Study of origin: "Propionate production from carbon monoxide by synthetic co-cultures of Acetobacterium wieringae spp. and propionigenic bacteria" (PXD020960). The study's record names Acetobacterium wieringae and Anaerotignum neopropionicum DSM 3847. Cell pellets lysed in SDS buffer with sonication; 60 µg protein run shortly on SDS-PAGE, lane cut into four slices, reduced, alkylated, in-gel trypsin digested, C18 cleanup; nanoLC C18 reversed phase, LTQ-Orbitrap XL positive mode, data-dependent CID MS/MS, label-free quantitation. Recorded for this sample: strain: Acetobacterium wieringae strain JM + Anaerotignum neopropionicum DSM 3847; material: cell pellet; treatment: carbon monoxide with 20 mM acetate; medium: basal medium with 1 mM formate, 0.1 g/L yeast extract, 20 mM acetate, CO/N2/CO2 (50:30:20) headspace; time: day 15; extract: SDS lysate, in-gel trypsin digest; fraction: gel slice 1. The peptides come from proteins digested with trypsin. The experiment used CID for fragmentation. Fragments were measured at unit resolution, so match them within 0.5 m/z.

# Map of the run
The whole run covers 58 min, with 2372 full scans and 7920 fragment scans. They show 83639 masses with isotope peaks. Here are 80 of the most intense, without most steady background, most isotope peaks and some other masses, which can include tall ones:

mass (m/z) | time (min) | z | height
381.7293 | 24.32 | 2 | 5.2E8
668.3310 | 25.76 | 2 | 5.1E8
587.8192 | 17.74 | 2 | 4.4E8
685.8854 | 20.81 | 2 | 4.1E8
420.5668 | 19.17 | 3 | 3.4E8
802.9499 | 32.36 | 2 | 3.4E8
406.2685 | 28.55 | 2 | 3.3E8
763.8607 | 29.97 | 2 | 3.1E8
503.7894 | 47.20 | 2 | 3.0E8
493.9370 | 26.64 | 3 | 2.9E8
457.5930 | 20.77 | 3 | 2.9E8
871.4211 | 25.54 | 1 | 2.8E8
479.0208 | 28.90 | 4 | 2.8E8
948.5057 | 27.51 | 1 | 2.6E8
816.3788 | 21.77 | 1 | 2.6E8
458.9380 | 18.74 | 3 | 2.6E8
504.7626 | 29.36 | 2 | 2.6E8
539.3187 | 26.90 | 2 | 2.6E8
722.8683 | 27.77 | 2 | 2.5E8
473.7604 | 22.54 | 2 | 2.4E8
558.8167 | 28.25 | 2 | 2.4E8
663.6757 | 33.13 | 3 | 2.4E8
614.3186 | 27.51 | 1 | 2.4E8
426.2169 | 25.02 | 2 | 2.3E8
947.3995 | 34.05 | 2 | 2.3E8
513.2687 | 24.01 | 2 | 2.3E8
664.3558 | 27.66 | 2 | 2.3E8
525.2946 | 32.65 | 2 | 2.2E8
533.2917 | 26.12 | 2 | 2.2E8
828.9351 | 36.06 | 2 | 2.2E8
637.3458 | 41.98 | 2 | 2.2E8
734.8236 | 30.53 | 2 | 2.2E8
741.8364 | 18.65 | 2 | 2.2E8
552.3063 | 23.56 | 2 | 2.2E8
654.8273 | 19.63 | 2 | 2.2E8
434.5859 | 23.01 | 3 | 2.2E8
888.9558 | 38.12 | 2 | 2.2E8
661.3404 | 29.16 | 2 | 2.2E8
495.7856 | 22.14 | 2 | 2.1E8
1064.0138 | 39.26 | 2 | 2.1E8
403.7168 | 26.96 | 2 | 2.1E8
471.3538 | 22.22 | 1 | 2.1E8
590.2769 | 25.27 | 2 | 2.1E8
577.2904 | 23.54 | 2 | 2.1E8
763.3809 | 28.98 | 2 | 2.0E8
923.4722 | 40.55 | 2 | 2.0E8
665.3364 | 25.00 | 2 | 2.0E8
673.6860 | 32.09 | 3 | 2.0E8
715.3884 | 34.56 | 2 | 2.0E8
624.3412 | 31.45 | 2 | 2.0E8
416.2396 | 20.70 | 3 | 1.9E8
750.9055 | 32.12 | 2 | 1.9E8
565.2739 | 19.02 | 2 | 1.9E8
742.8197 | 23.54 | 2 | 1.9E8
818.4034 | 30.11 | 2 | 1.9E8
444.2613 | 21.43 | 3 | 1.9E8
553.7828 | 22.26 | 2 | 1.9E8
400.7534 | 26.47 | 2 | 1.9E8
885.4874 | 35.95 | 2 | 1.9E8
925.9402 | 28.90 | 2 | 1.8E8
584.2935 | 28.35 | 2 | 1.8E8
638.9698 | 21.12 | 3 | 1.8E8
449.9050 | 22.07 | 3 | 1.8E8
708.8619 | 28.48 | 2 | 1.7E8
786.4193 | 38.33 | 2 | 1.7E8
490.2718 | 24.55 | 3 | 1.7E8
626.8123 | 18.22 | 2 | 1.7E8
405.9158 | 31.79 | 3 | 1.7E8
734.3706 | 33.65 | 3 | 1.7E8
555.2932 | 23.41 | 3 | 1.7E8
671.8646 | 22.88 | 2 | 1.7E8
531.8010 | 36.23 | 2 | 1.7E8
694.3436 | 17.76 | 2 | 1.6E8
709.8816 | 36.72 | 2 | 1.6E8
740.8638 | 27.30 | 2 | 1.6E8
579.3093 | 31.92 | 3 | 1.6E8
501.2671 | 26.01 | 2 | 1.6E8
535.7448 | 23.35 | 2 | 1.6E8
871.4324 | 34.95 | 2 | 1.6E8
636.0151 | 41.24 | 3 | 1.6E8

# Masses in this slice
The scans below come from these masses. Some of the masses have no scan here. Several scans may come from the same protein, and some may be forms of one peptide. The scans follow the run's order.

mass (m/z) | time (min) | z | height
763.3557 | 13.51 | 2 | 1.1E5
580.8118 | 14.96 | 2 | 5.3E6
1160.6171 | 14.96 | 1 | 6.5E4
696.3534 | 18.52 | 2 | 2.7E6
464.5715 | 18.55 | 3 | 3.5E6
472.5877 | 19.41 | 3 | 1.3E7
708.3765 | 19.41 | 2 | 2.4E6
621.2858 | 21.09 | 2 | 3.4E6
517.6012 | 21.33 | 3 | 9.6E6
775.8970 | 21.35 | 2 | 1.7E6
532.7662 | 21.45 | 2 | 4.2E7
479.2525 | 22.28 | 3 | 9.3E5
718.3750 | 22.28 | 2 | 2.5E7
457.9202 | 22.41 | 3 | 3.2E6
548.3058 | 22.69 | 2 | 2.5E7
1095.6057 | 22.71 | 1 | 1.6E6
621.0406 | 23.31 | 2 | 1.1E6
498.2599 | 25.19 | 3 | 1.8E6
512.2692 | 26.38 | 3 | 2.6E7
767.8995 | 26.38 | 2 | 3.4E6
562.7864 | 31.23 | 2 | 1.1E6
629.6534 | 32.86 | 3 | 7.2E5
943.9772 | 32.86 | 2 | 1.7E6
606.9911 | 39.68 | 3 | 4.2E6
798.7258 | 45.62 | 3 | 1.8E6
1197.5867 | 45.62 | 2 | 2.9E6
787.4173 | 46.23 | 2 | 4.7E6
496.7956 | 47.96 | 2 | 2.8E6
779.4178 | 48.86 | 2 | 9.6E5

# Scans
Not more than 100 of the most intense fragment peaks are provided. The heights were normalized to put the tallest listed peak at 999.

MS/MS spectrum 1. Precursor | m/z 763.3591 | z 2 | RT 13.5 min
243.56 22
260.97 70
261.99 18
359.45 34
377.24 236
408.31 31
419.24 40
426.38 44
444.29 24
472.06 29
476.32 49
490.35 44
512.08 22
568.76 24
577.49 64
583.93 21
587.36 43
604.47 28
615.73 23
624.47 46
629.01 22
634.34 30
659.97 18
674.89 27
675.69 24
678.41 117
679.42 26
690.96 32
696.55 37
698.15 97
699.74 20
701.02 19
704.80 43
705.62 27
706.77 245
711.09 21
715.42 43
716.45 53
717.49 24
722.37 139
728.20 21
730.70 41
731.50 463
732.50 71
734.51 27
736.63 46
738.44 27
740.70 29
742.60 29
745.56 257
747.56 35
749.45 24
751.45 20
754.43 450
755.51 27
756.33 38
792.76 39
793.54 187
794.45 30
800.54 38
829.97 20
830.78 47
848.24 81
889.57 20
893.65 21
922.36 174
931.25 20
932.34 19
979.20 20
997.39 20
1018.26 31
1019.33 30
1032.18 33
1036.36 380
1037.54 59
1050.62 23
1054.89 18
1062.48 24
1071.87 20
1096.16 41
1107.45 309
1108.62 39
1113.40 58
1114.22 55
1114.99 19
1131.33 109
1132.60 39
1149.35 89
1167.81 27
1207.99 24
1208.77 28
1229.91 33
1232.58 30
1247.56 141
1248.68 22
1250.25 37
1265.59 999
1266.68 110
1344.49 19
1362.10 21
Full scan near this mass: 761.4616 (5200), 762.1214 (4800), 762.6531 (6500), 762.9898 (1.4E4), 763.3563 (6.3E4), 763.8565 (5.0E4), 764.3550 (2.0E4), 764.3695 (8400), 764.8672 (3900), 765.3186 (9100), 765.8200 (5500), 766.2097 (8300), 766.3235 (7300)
Matches:
1. IM[Oxidation]GTANEDTTVTEK | 99%
Protein: Endo-1,4-beta-xylanase A (xynA1_11, A0A136WAY2, Anaerotignum neopropionicum)
Peak labels:
260.97: b(2)
377.24: y(3)
419.24: b(4)
472.06: b(5)-H2O
476.32: y(4)
490.35: b(5)
678.41: y(6)
679.42: y(6) M+1
706.77: y(13)^2
754.43: precursor-H2O^2
793.54: y(7)
794.45: y(7) M+1
848.24: b(8)
922.36: y(8)
1036.36: y(9)
1037.54: y(9) M+1
1107.45: y(10)
1108.62: y(10) M+1
1131.33: b(11)-H2O
1149.35: b(11)
1232.58: b(12)-H2O
1247.56: y(12)-H2O
1248.68: y(12)-H2O M+1
1265.59: y(12)
1266.68: y(12) M+1

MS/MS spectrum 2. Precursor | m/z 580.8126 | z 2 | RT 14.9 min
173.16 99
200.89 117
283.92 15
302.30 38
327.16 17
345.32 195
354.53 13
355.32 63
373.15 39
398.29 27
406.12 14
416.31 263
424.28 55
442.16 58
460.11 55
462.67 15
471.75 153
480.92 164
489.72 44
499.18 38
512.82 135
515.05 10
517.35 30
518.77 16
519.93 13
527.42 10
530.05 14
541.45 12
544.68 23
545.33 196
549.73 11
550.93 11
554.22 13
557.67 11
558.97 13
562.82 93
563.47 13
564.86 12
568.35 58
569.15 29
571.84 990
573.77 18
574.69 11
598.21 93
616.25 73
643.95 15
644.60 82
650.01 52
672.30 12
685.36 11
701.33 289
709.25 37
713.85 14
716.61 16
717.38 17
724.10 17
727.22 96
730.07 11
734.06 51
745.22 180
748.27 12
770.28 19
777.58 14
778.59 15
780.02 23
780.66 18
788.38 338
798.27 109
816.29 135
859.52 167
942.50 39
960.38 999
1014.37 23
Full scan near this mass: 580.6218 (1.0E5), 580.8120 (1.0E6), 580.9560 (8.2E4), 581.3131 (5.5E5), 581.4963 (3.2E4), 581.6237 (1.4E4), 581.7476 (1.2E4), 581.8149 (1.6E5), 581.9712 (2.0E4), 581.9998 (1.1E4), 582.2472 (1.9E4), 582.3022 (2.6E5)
Matches:
1. TVTASGVEAPTK | 99%
Protein: Endo-1,4-beta-xylanase A (xynA1_11, A0A136WAY2, Anaerotignum neopropionicum)
Peak labels:
173.16: a(2)
200.89: b(2)
302.30: b(3)
345.32: y(3)
355.32: b(4)-H2O
373.15: b(4)
398.29: y(4)-H2O
416.31: y(4)
442.16: b(5)-H2O
460.11: b(5)
471.75: y(10)-H2O^2
480.92: y(10)^2
499.18: b(6)-H2O
517.35: b(6)
545.33: y(5)
571.84: precursor-H2O^2
598.21: b(7)-H2O
616.25: b(7)
644.60: y(6)
701.33: y(7)
727.22: b(8)-H2O
745.22: b(8)
788.38: y(8)
798.27: b(9)-H2O
816.29: b(9)
859.52: y(9)
942.50: y(10)-H2O
960.38: y(10)
1014.37: b(11)

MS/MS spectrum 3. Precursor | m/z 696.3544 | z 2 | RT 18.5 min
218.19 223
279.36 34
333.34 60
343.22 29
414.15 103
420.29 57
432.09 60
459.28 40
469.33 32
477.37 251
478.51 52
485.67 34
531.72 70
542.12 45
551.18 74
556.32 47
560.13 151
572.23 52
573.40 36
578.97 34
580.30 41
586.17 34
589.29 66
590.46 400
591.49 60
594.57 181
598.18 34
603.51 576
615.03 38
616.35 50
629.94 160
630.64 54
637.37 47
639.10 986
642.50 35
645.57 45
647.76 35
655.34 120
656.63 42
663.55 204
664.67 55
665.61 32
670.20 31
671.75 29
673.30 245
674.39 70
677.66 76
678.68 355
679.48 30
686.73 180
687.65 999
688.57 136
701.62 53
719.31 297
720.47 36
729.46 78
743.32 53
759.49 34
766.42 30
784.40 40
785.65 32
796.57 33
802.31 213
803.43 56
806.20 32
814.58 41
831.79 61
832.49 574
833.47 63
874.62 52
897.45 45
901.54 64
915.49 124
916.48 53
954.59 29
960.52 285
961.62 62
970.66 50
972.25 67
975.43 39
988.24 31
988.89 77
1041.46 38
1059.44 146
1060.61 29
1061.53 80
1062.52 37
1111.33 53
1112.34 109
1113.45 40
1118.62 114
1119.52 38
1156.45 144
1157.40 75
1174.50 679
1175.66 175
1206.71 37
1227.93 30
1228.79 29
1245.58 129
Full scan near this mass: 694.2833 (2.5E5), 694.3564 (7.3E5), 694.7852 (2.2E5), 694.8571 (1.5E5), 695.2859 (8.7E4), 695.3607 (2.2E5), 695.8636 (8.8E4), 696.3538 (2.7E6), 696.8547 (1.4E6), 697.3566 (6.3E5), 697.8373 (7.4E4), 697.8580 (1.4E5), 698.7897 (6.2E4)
Matches:
1. DASGTKLELGSDAK | 99%
Protein: Endo-1,4-beta-xylanase A (xynA1_11, A0A136WAY2, Anaerotignum neopropionicum)
Peak labels:
218.19: y(2)
414.15: b(5)-H2O
420.29: y(4)
432.09: b(5)
459.28: y(5)-H2O
477.37: y(5)
478.51: y(5) M+1
560.13: b(6) or y(11)^2
590.46: y(6)
591.49: y(6) M+1
603.51: y(12)^2
629.94: y(13)-H2O^2
639.10: y(13)^2
655.34: b(7)-H2O
673.30: b(7)
674.39: b(7) M+1
687.65: precursor-H2O^2
719.31: y(7)
720.47: y(7) M+1
784.40: b(8)-H2O
802.31: b(8)
803.43: b(8) M+1
832.49: y(8)
833.47: y(8) M+1
897.45: b(9)-H2O
915.49: b(9)
916.48: b(9) M+1
960.52: y(9)
961.62: y(9) M+1
1041.46: b(11)-H2O
1059.44: b(11)
1060.61: b(11) M+1
1061.53: y(10)
1062.52: y(10) M+1
1118.62: y(11)
1119.52: y(11) M+1
1156.45: b(12)-H2O
1157.40: b(12)-H2O M+1
1174.50: b(12)
1175.66: b(12) M+1
1245.58: b(13)

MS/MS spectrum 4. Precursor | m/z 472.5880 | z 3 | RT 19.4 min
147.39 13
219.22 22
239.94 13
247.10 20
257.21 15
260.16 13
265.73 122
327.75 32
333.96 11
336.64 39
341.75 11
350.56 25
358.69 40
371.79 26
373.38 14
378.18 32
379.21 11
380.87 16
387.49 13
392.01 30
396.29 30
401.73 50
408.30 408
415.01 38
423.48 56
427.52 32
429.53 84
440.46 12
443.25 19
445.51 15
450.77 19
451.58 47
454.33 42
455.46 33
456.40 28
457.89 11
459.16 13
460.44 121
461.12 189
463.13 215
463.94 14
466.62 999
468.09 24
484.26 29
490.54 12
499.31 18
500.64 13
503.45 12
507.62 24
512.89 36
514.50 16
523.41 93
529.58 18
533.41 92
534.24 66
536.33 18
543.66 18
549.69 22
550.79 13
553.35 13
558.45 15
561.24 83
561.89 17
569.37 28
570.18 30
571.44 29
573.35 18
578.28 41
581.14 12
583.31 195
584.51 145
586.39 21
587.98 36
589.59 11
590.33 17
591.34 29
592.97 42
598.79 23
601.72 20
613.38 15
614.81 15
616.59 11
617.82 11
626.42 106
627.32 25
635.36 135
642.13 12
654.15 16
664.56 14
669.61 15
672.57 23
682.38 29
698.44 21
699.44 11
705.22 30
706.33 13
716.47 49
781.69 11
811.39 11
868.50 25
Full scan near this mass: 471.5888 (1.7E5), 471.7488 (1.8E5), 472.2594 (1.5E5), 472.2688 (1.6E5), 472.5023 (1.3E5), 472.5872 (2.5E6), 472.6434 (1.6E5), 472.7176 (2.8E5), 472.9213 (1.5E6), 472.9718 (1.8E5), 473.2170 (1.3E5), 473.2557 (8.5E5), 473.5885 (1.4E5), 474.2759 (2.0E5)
Matches:
1. ELKDDVADRLNK | 90%
Protein: CO-methylating acetyl-CoA synthase (ACWI_29210, A0A1F2PET3, Acetobacterium wieringae)
Peak labels:
265.73: y(4)^2
358.69: y(6)^2
408.30: y(7)^2
429.53: y(11)^3
466.62: precursor-H2O^3
523.41: y(9)^2
583.31: b(5)-H2O
626.42: b(11)-H2O^2
716.47: y(6)

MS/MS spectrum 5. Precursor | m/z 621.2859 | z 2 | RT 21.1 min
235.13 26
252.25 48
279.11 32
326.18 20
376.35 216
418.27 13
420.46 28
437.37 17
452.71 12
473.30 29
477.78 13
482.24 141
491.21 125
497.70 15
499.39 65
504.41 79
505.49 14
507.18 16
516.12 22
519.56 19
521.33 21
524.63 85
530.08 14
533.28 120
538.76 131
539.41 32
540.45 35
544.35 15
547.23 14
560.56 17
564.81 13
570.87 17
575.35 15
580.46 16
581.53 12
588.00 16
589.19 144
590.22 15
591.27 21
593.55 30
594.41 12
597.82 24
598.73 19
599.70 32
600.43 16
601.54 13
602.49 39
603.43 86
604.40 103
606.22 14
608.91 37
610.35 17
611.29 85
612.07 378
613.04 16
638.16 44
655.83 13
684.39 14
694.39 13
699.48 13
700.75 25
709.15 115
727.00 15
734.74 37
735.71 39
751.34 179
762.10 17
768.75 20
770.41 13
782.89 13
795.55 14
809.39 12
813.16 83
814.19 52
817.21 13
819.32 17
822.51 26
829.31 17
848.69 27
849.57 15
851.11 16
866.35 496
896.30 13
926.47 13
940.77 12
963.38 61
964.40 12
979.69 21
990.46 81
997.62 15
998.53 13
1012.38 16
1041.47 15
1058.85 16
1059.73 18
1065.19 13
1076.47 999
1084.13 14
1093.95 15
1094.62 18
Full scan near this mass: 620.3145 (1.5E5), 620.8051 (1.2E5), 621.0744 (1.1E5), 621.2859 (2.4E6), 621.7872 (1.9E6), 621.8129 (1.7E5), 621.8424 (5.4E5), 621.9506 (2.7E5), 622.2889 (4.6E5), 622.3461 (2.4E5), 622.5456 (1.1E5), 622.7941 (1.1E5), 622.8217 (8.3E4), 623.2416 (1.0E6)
Matches:
1. NHPALAM[Oxidation]DPIM[Oxidation] | 99%
Protein: CO-methylating acetyl-CoA synthase (ACWI_29210, A0A1F2PET3, Acetobacterium wieringae)
Peak labels:
235.13: b(2)-NH3
279.11: y(2)
376.35: b(7)^2 or y(3)
482.24: b(9)^2
491.21: y(4)
533.28: b(5)
538.76: b(10)^2
604.40: b(6)
612.07: precursor-H2O^2
638.16: y(5)
709.15: y(6)
751.34: b(7)
822.51: y(7)
866.35: b(8)
963.38: b(9)
964.40: b(9) M+1
990.46: y(9)
1076.47: b(10)

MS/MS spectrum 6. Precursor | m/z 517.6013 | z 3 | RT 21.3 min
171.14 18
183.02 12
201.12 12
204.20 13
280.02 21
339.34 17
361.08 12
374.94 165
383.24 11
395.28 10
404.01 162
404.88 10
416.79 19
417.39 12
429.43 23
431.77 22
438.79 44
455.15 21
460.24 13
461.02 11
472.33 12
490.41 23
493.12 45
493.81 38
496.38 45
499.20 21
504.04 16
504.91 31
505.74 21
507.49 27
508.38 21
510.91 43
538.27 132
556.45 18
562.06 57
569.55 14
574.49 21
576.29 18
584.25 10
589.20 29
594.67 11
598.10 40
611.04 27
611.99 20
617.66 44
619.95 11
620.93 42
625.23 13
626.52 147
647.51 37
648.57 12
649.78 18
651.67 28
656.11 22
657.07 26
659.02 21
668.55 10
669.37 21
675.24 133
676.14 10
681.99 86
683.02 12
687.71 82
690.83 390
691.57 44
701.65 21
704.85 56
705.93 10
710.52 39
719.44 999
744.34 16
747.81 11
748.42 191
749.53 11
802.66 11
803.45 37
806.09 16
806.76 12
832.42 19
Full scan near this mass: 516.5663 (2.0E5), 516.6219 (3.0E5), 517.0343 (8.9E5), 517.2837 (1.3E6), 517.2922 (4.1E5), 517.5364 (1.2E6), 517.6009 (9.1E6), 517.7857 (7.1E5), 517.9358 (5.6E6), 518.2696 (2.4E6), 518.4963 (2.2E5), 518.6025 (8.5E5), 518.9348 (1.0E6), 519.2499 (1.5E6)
Matches:
1. LGEEM[Oxidation]VKPIYAER | 99%
Protein: CO-methylating acetyl-CoA synthase (ACWI_29210, A0A1F2PET3, Acetobacterium wieringae)
Peak labels:
374.94: y(6)^2 or y(9)^3
438.79: y(7)^2
507.49: b(9)^2
538.27: y(4)
626.52: y(10)^2
675.24: b(6)
676.14: b(6) M+1
681.99: y(11)-H2O^2
690.83: y(11)^2
719.44: y(12)^2
748.42: y(6)
749.53: y(6) M+1
803.45: b(7)

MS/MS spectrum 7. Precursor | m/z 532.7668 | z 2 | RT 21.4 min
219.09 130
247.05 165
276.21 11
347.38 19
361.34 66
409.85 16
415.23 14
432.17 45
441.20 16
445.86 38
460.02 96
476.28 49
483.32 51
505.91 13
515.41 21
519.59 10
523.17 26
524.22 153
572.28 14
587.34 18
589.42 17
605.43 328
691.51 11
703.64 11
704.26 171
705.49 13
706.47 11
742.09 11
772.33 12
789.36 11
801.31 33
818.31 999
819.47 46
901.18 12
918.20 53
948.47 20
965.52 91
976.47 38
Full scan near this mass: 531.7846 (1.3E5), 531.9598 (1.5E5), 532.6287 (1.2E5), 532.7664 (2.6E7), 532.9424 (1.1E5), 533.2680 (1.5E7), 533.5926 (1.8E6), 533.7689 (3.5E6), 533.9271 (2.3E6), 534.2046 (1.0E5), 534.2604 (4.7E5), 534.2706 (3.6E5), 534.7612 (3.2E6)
Matches:
1. NDFVEALEK | 55%
Protein: Coenzyme PQQ synthesis protein E (pqqE, A0A1F2PIE5, Acetobacterium wieringae), if the peptide is right
Peak labels:
476.28: b(4)
605.43: b(5)

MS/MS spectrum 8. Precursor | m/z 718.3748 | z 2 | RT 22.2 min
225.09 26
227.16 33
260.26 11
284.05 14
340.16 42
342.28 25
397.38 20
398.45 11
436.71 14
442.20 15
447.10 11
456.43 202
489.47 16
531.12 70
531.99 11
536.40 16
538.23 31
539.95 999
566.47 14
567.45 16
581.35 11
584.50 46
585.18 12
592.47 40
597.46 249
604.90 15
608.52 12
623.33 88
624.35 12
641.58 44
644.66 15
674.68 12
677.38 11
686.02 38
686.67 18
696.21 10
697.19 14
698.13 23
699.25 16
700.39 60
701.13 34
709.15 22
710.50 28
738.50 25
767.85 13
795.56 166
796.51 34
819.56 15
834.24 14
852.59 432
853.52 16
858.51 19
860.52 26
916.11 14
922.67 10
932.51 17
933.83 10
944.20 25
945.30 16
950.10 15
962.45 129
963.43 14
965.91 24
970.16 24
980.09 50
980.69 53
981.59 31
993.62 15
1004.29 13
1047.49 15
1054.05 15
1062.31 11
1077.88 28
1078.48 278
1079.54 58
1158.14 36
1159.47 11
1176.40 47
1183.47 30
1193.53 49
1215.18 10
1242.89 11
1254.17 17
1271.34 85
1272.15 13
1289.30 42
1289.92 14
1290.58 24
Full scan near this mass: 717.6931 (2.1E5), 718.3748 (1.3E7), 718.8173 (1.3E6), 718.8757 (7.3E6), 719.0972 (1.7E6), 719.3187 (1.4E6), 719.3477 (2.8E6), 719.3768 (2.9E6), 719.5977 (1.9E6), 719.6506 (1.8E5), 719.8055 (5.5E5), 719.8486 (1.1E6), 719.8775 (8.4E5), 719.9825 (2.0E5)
Matches:
1. ELDPEGPNQPVIK | 99%
Protein: CO-methylating acetyl-CoA synthase (ACWI_29210, A0A1F2PET3, Acetobacterium wieringae)
Peak labels:
225.09: b(2)-H2O
340.16: b(3)-H2O
342.28: y(3)-NH3
456.43: y(4)
539.95: y(10)^2
597.46: y(11)^2
623.33: b(6)-H2O
624.35: b(6)-H2O M+1
738.50: b(7)
795.56: y(7)
796.51: y(7) M+1
852.59: y(8)
853.52: y(8) M+1
962.45: b(9)-H2O
980.69: b(9)
1078.48: y(10)
1079.54: y(10) M+1

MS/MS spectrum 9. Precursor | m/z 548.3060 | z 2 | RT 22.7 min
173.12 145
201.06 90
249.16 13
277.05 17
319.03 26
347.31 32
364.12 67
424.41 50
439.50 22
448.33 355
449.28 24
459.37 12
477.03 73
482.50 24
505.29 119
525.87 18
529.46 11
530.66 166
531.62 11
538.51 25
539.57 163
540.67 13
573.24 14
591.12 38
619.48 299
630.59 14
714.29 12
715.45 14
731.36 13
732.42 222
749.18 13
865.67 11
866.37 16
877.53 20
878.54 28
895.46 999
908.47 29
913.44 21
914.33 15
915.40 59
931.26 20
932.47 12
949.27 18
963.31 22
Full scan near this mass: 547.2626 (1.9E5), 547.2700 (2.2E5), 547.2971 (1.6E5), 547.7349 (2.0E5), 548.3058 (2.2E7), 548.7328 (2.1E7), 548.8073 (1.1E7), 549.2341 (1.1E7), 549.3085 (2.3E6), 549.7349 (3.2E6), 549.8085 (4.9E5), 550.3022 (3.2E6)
Matches:
1. SIYLNGTTVK | 99%
Protein: Endo-1,4-beta-xylanase A (xynA1_11, A0A136WAY2, Anaerotignum neopropionicum)
Peak labels:
173.12: a(2)
201.06: b(2)
347.31: y(3)
364.12: b(3)
448.33: y(4)
505.29: y(5)
539.57: precursor-H2O^2
591.12: b(5)
619.48: y(6)
732.42: y(7)
877.53: y(8)-H2O
878.54: y(8)-NH3
895.46: y(8)

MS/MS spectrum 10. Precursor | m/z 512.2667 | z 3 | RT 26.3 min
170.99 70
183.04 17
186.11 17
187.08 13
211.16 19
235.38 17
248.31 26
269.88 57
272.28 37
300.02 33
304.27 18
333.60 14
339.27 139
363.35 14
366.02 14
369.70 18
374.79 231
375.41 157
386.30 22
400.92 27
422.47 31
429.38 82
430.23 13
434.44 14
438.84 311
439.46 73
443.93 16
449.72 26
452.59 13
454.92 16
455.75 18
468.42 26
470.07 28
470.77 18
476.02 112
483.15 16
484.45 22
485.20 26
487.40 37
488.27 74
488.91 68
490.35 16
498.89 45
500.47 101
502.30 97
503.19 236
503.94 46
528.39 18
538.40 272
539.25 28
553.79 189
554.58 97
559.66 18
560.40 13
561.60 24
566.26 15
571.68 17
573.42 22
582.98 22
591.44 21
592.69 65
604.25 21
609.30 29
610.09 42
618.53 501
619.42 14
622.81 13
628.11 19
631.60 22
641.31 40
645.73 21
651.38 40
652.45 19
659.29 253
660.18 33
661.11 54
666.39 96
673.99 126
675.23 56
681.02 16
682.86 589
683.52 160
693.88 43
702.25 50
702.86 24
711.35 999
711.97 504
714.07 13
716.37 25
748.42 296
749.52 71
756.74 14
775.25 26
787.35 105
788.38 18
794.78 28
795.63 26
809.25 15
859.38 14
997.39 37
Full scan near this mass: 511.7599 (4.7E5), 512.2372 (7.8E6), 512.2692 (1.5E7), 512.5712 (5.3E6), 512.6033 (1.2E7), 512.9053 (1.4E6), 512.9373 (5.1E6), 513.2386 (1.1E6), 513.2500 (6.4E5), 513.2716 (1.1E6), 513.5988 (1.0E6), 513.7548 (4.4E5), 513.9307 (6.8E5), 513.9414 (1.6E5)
Compared with scan 6, the neutral mass is about 16.00 Da lighter. Recurring here: that scan's y(4), y(6) and y(7)^2. Moved by the same mass, divided by the ion's charge: that scan's b(6) to 659.29, b(7) to 787.35, y(10)^2 to 618.53, y(11)^2 to 682.86, y(12)^2 to 711.35.
Matches:
1. LGEEMVKPIYAER | 90%
Protein: CO-methylating acetyl-CoA synthase (ACWI_29210, A0A1F2PET3, Acetobacterium wieringae)
Peak labels:
170.99: b(2)
300.02: b(3)
374.79: y(6)^2
429.38: b(4)
430.23: b(4) M+1
438.84: y(7)^2
488.27: y(8)^2
538.40: y(4)
539.25: y(4) M+1
553.79: y(9)^2
618.53: y(10)^2
651.38: y(5)
652.45: y(5) M+1
659.29: b(6)
660.18: b(6) M+1
673.99: y(11)-H2O^2
682.86: y(11)^2
711.35: y(12)^2
748.42: y(6)
749.52: y(6) M+1
787.35: b(7)
788.38: b(7) M+1

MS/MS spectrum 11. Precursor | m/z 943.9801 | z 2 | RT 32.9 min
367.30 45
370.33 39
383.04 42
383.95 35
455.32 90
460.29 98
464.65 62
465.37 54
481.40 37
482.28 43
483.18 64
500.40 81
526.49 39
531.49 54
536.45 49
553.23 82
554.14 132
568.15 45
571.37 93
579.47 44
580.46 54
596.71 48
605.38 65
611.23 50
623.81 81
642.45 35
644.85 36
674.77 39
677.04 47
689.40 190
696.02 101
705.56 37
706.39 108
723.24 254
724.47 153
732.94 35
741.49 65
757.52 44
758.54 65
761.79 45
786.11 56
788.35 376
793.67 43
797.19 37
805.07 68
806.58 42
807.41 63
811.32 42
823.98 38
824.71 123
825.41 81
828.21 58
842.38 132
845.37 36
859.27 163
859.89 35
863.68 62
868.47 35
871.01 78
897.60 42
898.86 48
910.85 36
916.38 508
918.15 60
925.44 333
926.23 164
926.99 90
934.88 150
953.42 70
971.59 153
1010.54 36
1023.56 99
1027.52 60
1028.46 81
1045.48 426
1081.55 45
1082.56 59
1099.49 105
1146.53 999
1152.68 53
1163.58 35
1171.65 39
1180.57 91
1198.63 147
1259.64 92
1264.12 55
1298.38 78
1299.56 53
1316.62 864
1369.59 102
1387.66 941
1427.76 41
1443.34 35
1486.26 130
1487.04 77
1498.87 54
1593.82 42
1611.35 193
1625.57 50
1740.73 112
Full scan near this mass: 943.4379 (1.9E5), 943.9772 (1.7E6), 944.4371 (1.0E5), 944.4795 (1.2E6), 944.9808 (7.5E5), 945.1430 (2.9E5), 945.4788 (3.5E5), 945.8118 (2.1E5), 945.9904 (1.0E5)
Matches:
1. AGSNAVAGLTEGAVNDAIEK | 99%
Protein: CO-methylating acetyl-CoA synthase (ACWI_29210, A0A1F2PET3, Acetobacterium wieringae)
Peak labels:
383.04: b(5)-H2O
460.29: y(4)
482.28: b(6)-H2O
483.18: b(6)-NH3
553.23: b(7)-H2O
554.14: b(7)-NH3
571.37: b(7)
611.23: b(8)-NH3
689.40: y(6)
723.24: b(9)-H2O
741.49: b(9)
788.35: y(7)
825.41: b(10)-NH3
842.38: b(10)
859.27: y(8)
916.38: y(9)
934.88: precursor-H2O^2
953.42: b(11)-H2O
1010.54: b(12)-H2O
1027.52: y(10)-H2O
1028.46: b(12)
1045.48: y(10)
1081.55: b(13)-H2O
1099.49: b(13)
1146.53: y(11)
1180.57: b(14)-H2O
1198.63: b(14)
1259.64: y(12)
1316.62: y(13)
1369.59: y(14)-H2O
1387.66: y(14)
1427.76: b(16)
1593.82: b(18)-H2O
1740.73: b(19)

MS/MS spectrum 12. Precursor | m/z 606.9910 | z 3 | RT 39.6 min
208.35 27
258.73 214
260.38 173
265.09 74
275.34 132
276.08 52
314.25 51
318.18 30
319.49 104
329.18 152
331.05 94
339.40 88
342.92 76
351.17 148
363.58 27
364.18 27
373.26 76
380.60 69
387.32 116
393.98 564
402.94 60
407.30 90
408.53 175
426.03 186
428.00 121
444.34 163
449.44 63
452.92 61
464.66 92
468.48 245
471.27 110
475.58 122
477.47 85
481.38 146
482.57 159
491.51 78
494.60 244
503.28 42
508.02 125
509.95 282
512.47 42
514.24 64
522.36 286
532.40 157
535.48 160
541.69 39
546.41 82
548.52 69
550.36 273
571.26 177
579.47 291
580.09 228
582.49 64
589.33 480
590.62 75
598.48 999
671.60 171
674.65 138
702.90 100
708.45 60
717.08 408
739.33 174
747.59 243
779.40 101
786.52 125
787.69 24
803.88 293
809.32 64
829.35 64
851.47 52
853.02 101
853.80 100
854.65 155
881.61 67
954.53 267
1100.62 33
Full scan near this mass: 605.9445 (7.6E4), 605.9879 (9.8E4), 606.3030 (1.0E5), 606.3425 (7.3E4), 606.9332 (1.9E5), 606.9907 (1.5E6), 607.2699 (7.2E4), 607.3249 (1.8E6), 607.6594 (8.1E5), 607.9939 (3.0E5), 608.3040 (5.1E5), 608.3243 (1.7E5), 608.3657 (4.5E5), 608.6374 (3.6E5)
Matches: not identified

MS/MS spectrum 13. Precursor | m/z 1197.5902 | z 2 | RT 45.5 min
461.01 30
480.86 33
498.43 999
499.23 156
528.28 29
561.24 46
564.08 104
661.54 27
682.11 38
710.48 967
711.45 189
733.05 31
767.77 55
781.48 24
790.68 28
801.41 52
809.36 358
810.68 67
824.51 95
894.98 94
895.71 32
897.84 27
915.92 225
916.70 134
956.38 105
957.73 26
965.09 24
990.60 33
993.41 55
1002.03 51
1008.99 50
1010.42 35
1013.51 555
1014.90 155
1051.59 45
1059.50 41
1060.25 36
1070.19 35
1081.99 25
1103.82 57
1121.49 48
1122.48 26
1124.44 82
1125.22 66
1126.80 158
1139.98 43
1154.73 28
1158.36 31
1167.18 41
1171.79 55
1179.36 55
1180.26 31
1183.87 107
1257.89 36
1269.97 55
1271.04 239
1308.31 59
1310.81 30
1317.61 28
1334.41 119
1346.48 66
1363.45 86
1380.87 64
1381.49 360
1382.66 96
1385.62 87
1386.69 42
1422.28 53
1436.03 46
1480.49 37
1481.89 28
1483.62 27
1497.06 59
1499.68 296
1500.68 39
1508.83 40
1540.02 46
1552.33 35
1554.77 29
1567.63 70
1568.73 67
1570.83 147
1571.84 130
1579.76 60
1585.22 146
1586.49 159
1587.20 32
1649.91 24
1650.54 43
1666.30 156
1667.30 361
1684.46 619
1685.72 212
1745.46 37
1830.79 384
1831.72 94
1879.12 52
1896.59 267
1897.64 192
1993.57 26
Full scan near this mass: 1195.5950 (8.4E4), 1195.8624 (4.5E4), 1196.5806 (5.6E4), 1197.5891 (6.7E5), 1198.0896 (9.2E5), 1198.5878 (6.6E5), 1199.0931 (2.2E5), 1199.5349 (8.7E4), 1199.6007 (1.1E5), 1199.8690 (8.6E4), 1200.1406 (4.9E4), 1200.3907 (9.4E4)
Matches:
1. YLDGDPYANDSGIGFVPDPIIR | 99%
Protein: CO-methylating acetyl-CoA synthase (ACWI_29210, A0A1F2PET3, Acetobacterium wieringae)
Peak labels:
498.43: y(4)
564.08: b(5)
710.48: y(6)
711.45: y(6) M+1
809.36: y(7)
824.51: b(7)
915.92: y(17)^2
956.38: y(8)
1002.03: y(19)^2
1013.51: y(9)
1059.50: y(20)^2
1124.44: b(10)
1126.80: y(10)
1183.87: y(11)
1363.45: b(13)-H2O
1381.49: b(13)
1382.66: b(13) M+1
1385.62: y(13)
1386.69: y(13) M+1
1499.68: y(14)
1500.68: y(14) M+1
1567.63: b(15)-H2O
1568.73: b(15)-H2O M+1
1570.83: y(15)
1571.84: y(15) M+1
1684.46: b(16)
1830.79: y(17)
1831.72: y(17) M+1
1896.59: b(18)
1897.64: b(18) M+1

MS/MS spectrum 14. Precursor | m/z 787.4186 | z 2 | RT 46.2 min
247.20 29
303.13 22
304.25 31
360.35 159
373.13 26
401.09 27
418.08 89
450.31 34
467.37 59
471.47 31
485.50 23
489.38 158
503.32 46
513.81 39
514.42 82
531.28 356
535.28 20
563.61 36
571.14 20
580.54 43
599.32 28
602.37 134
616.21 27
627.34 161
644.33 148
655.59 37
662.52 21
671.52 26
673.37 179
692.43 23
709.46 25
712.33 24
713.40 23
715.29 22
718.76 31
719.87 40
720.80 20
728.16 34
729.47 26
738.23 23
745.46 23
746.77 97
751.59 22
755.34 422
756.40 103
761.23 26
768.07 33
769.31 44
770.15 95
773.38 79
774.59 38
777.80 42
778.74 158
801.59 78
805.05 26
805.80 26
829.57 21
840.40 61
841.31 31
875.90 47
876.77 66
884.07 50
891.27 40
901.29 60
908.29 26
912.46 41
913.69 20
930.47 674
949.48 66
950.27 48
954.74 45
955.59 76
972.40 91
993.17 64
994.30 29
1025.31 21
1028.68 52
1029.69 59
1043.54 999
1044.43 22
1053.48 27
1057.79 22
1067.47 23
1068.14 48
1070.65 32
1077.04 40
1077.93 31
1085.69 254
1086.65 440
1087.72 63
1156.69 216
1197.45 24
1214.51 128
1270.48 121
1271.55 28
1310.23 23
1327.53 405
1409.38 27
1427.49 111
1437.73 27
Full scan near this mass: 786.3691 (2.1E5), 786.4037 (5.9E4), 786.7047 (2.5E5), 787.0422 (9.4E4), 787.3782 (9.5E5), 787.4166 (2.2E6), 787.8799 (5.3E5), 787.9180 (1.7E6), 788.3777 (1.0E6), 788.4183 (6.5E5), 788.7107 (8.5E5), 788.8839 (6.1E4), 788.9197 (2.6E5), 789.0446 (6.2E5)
Matches:
1. M[Oxidation]VGNIIEQALEGGVK | 99%
Protein: CO-methylating acetyl-CoA synthase (ACWI_29210, A0A1F2PET3, Acetobacterium wieringae)
Peak labels:
247.20: b(2)
303.13: y(3)
304.25: b(3)
360.35: y(4)
401.09: b(4)-NH3
418.08: b(4)
489.38: y(5)
503.32: a(5)
514.42: b(5)-NH3
531.28: b(5)
602.37: y(6)
627.34: b(6)-NH3
644.33: b(6)
673.37: y(7)
755.34: b(7)-H2O
773.38: b(7)
778.74: precursor-H2O^2
901.29: b(8)
912.46: y(9)-H2O
930.47: y(9)
972.40: b(9)
1043.54: y(10)
1044.43: y(10) M+1
1067.47: b(10)-H2O
1085.69: b(10)
1156.69: y(11)
1214.51: b(11)
1270.48: y(12)
1327.53: y(13)
1427.49: b(14)

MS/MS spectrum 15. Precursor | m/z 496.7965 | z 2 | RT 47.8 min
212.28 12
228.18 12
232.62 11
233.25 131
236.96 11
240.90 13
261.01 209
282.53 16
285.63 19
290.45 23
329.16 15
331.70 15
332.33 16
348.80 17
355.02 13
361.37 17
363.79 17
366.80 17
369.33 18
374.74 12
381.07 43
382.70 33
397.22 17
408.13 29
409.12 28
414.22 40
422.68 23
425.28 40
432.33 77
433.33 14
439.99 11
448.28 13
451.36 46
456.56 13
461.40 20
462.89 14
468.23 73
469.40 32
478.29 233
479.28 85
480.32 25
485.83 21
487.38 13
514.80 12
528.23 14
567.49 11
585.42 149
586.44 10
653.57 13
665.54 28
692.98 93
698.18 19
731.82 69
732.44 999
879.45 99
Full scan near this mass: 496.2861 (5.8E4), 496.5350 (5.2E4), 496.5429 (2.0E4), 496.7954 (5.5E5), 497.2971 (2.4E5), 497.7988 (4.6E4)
Matches:
1. IFFPLLDK | 95%
Protein: ASKHA domain-containing protein (LNN31_15345, A0ABY6HCR5, Acetobacterium wieringae)
Peak labels:
233.25: a(2)
261.01: b(2)
408.13: b(3)
585.42: y(5)
586.44: y(5) M+1
732.44: y(6)
879.45: y(7)

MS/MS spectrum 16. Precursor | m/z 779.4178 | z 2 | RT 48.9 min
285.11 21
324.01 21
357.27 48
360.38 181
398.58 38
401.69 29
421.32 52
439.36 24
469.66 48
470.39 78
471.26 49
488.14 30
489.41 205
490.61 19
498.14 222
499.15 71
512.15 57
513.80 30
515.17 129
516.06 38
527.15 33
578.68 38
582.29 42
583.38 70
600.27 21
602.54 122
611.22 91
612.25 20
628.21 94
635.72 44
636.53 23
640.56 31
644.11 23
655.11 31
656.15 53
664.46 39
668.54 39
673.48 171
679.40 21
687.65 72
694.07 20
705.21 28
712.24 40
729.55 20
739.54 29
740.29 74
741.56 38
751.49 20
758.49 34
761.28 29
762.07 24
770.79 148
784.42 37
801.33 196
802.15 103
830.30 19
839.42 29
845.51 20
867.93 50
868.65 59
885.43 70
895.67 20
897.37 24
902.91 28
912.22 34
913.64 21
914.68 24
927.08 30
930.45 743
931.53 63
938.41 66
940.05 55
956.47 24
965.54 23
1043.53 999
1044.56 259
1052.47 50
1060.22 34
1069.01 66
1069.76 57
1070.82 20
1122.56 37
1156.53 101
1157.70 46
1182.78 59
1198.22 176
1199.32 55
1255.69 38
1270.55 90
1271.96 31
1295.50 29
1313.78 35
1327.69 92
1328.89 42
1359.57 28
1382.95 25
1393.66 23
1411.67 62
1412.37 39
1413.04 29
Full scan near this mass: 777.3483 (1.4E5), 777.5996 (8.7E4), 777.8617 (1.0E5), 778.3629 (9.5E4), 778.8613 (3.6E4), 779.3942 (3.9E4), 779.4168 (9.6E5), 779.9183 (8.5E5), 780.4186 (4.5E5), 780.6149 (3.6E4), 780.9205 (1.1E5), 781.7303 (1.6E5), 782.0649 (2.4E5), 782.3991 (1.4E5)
Relative to scan 14, this peptide measures about 16.00 Da lighter. Shared peaks include that scan's y(5), y(6), y(7), y(9), y(10), y(11), y(12) and y(13). Moved by the same mass: that scan's b(5) to 515.17, b(6) to 628.21, b(8) to 885.43, b(9) to 956.47, b(14) to 1411.67.
Matches:
1. MVGNIIEQALEGGVK | 99%
Protein: CO-methylating acetyl-CoA synthase (ACWI_29210, A0A1F2PET3, Acetobacterium wieringae)
Peak labels:
285.11: y(3)-H2O
360.38: y(4)
489.41: y(5)
498.14: b(5)-NH3
499.15: b(5)-NH3 M+1
515.17: b(5)
516.06: b(5) M+1
600.27: a(6)
602.54: y(6)
611.22: b(6)-NH3
612.25: b(6)-NH3 M+1
628.21: b(6)
673.48: y(7)
740.29: b(7)-NH3
784.42: y(8)-NH3
801.33: y(8)
802.15: y(8) M+1
885.43: b(8)
930.45: y(9)
931.53: y(9) M+1
938.41: b(9)-H2O
956.47: b(9)
1043.53: y(10)
1044.56: y(10) M+1
1052.47: b(10)-NH3
1156.53: y(11)
1157.70: y(11) M+1
1255.69: b(12)
1270.55: y(12)
1295.50: b(13)-NH3
1327.69: y(13)
1393.66: b(14)-H2O
1411.67: b(14)

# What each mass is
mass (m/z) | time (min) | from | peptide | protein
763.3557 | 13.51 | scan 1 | IM[Oxidation]GTANEDTTVTEK | Endo-1,4-beta-xylanase A (A0A136WAY2)
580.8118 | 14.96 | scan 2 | TVTASGVEAPTK | Endo-1,4-beta-xylanase A (A0A136WAY2)
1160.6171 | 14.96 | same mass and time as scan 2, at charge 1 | TVTASGVEAPTK | Endo-1,4-beta-xylanase A (A0A136WAY2)
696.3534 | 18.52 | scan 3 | DASGTKLELGSDAK | Endo-1,4-beta-xylanase A (A0A136WAY2)
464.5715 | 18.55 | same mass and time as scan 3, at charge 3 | DASGTKLELGSDAK | Endo-1,4-beta-xylanase A (A0A136WAY2)
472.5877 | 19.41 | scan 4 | ELKDDVADRLNK | CO-methylating acetyl-CoA synthase (A0A1F2PET3)
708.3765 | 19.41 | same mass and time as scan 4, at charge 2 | ELKDDVADRLNK | CO-methylating acetyl-CoA synthase (A0A1F2PET3)
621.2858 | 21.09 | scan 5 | NHPALAM[Oxidation]DPIM[Oxidation] | CO-methylating acetyl-CoA synthase (A0A1F2PET3)
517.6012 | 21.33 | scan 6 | LGEEM[Oxidation]VKPIYAER | CO-methylating acetyl-CoA synthase (A0A1F2PET3)
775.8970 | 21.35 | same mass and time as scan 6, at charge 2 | LGEEM[Oxidation]VKPIYAER | CO-methylating acetyl-CoA synthase (A0A1F2PET3)
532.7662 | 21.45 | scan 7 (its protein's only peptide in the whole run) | NDFVEALEK (uncertain) | pqqE, if the peptide is right (rests on one peptide)
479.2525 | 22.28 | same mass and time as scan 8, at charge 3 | ELDPEGPNQPVIK | CO-methylating acetyl-CoA synthase (A0A1F2PET3)
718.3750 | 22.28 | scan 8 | ELDPEGPNQPVIK | CO-methylating acetyl-CoA synthase (A0A1F2PET3)
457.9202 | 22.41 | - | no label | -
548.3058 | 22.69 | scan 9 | SIYLNGTTVK | Endo-1,4-beta-xylanase A (A0A136WAY2)
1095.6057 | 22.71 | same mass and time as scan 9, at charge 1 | SIYLNGTTVK | Endo-1,4-beta-xylanase A (A0A136WAY2)
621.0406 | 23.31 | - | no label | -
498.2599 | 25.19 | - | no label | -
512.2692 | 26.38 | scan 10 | LGEEMVKPIYAER | CO-methylating acetyl-CoA synthase (A0A1F2PET3)
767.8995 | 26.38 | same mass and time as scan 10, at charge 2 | LGEEMVKPIYAER | CO-methylating acetyl-CoA synthase (A0A1F2PET3)
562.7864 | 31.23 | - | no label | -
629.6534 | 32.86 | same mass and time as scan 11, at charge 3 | AGSNAVAGLTEGAVNDAIEK | CO-methylating acetyl-CoA synthase (A0A1F2PET3)
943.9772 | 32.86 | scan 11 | AGSNAVAGLTEGAVNDAIEK | CO-methylating acetyl-CoA synthase (A0A1F2PET3)
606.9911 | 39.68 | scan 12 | no label | -
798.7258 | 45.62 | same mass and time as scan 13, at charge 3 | YLDGDPYANDSGIGFVPDPIIR | CO-methylating acetyl-CoA synthase (A0A1F2PET3)
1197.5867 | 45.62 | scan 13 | YLDGDPYANDSGIGFVPDPIIR | CO-methylating acetyl-CoA synthase (A0A1F2PET3)
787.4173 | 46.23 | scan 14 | M[Oxidation]VGNIIEQALEGGVK | CO-methylating acetyl-CoA synthase (A0A1F2PET3)
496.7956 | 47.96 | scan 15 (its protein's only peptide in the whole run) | IFFPLLDK | ASKHA domain-containing protein (A0ABY6HCR5) (rests on one peptide)
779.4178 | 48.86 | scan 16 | MVGNIIEQALEGGVK | CO-methylating acetyl-CoA synthase (A0A1F2PET3)

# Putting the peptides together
- Scans 1, 2, 3 and 9: 4 peptides of Endo-1,4-beta-xylanase A (xynA1_11, A0A136WAY2, Anaerotignum neopropionicum). These scans cover residues 197-210, 261-270, 354-367 and 406-417 of its 1477 residues.
- Scans 4, 5, 6, 8, 10, 11, 13, 14 and 16: 7 peptides of CO-methylating acetyl-CoA synthase (ACWI_29210, A0A1F2PET3, Acetobacterium wieringae). These scans cover residues 9-28, 100-121, 164-178, 458-470, 523-535, 655-666 and 701-711 of its 711 residues.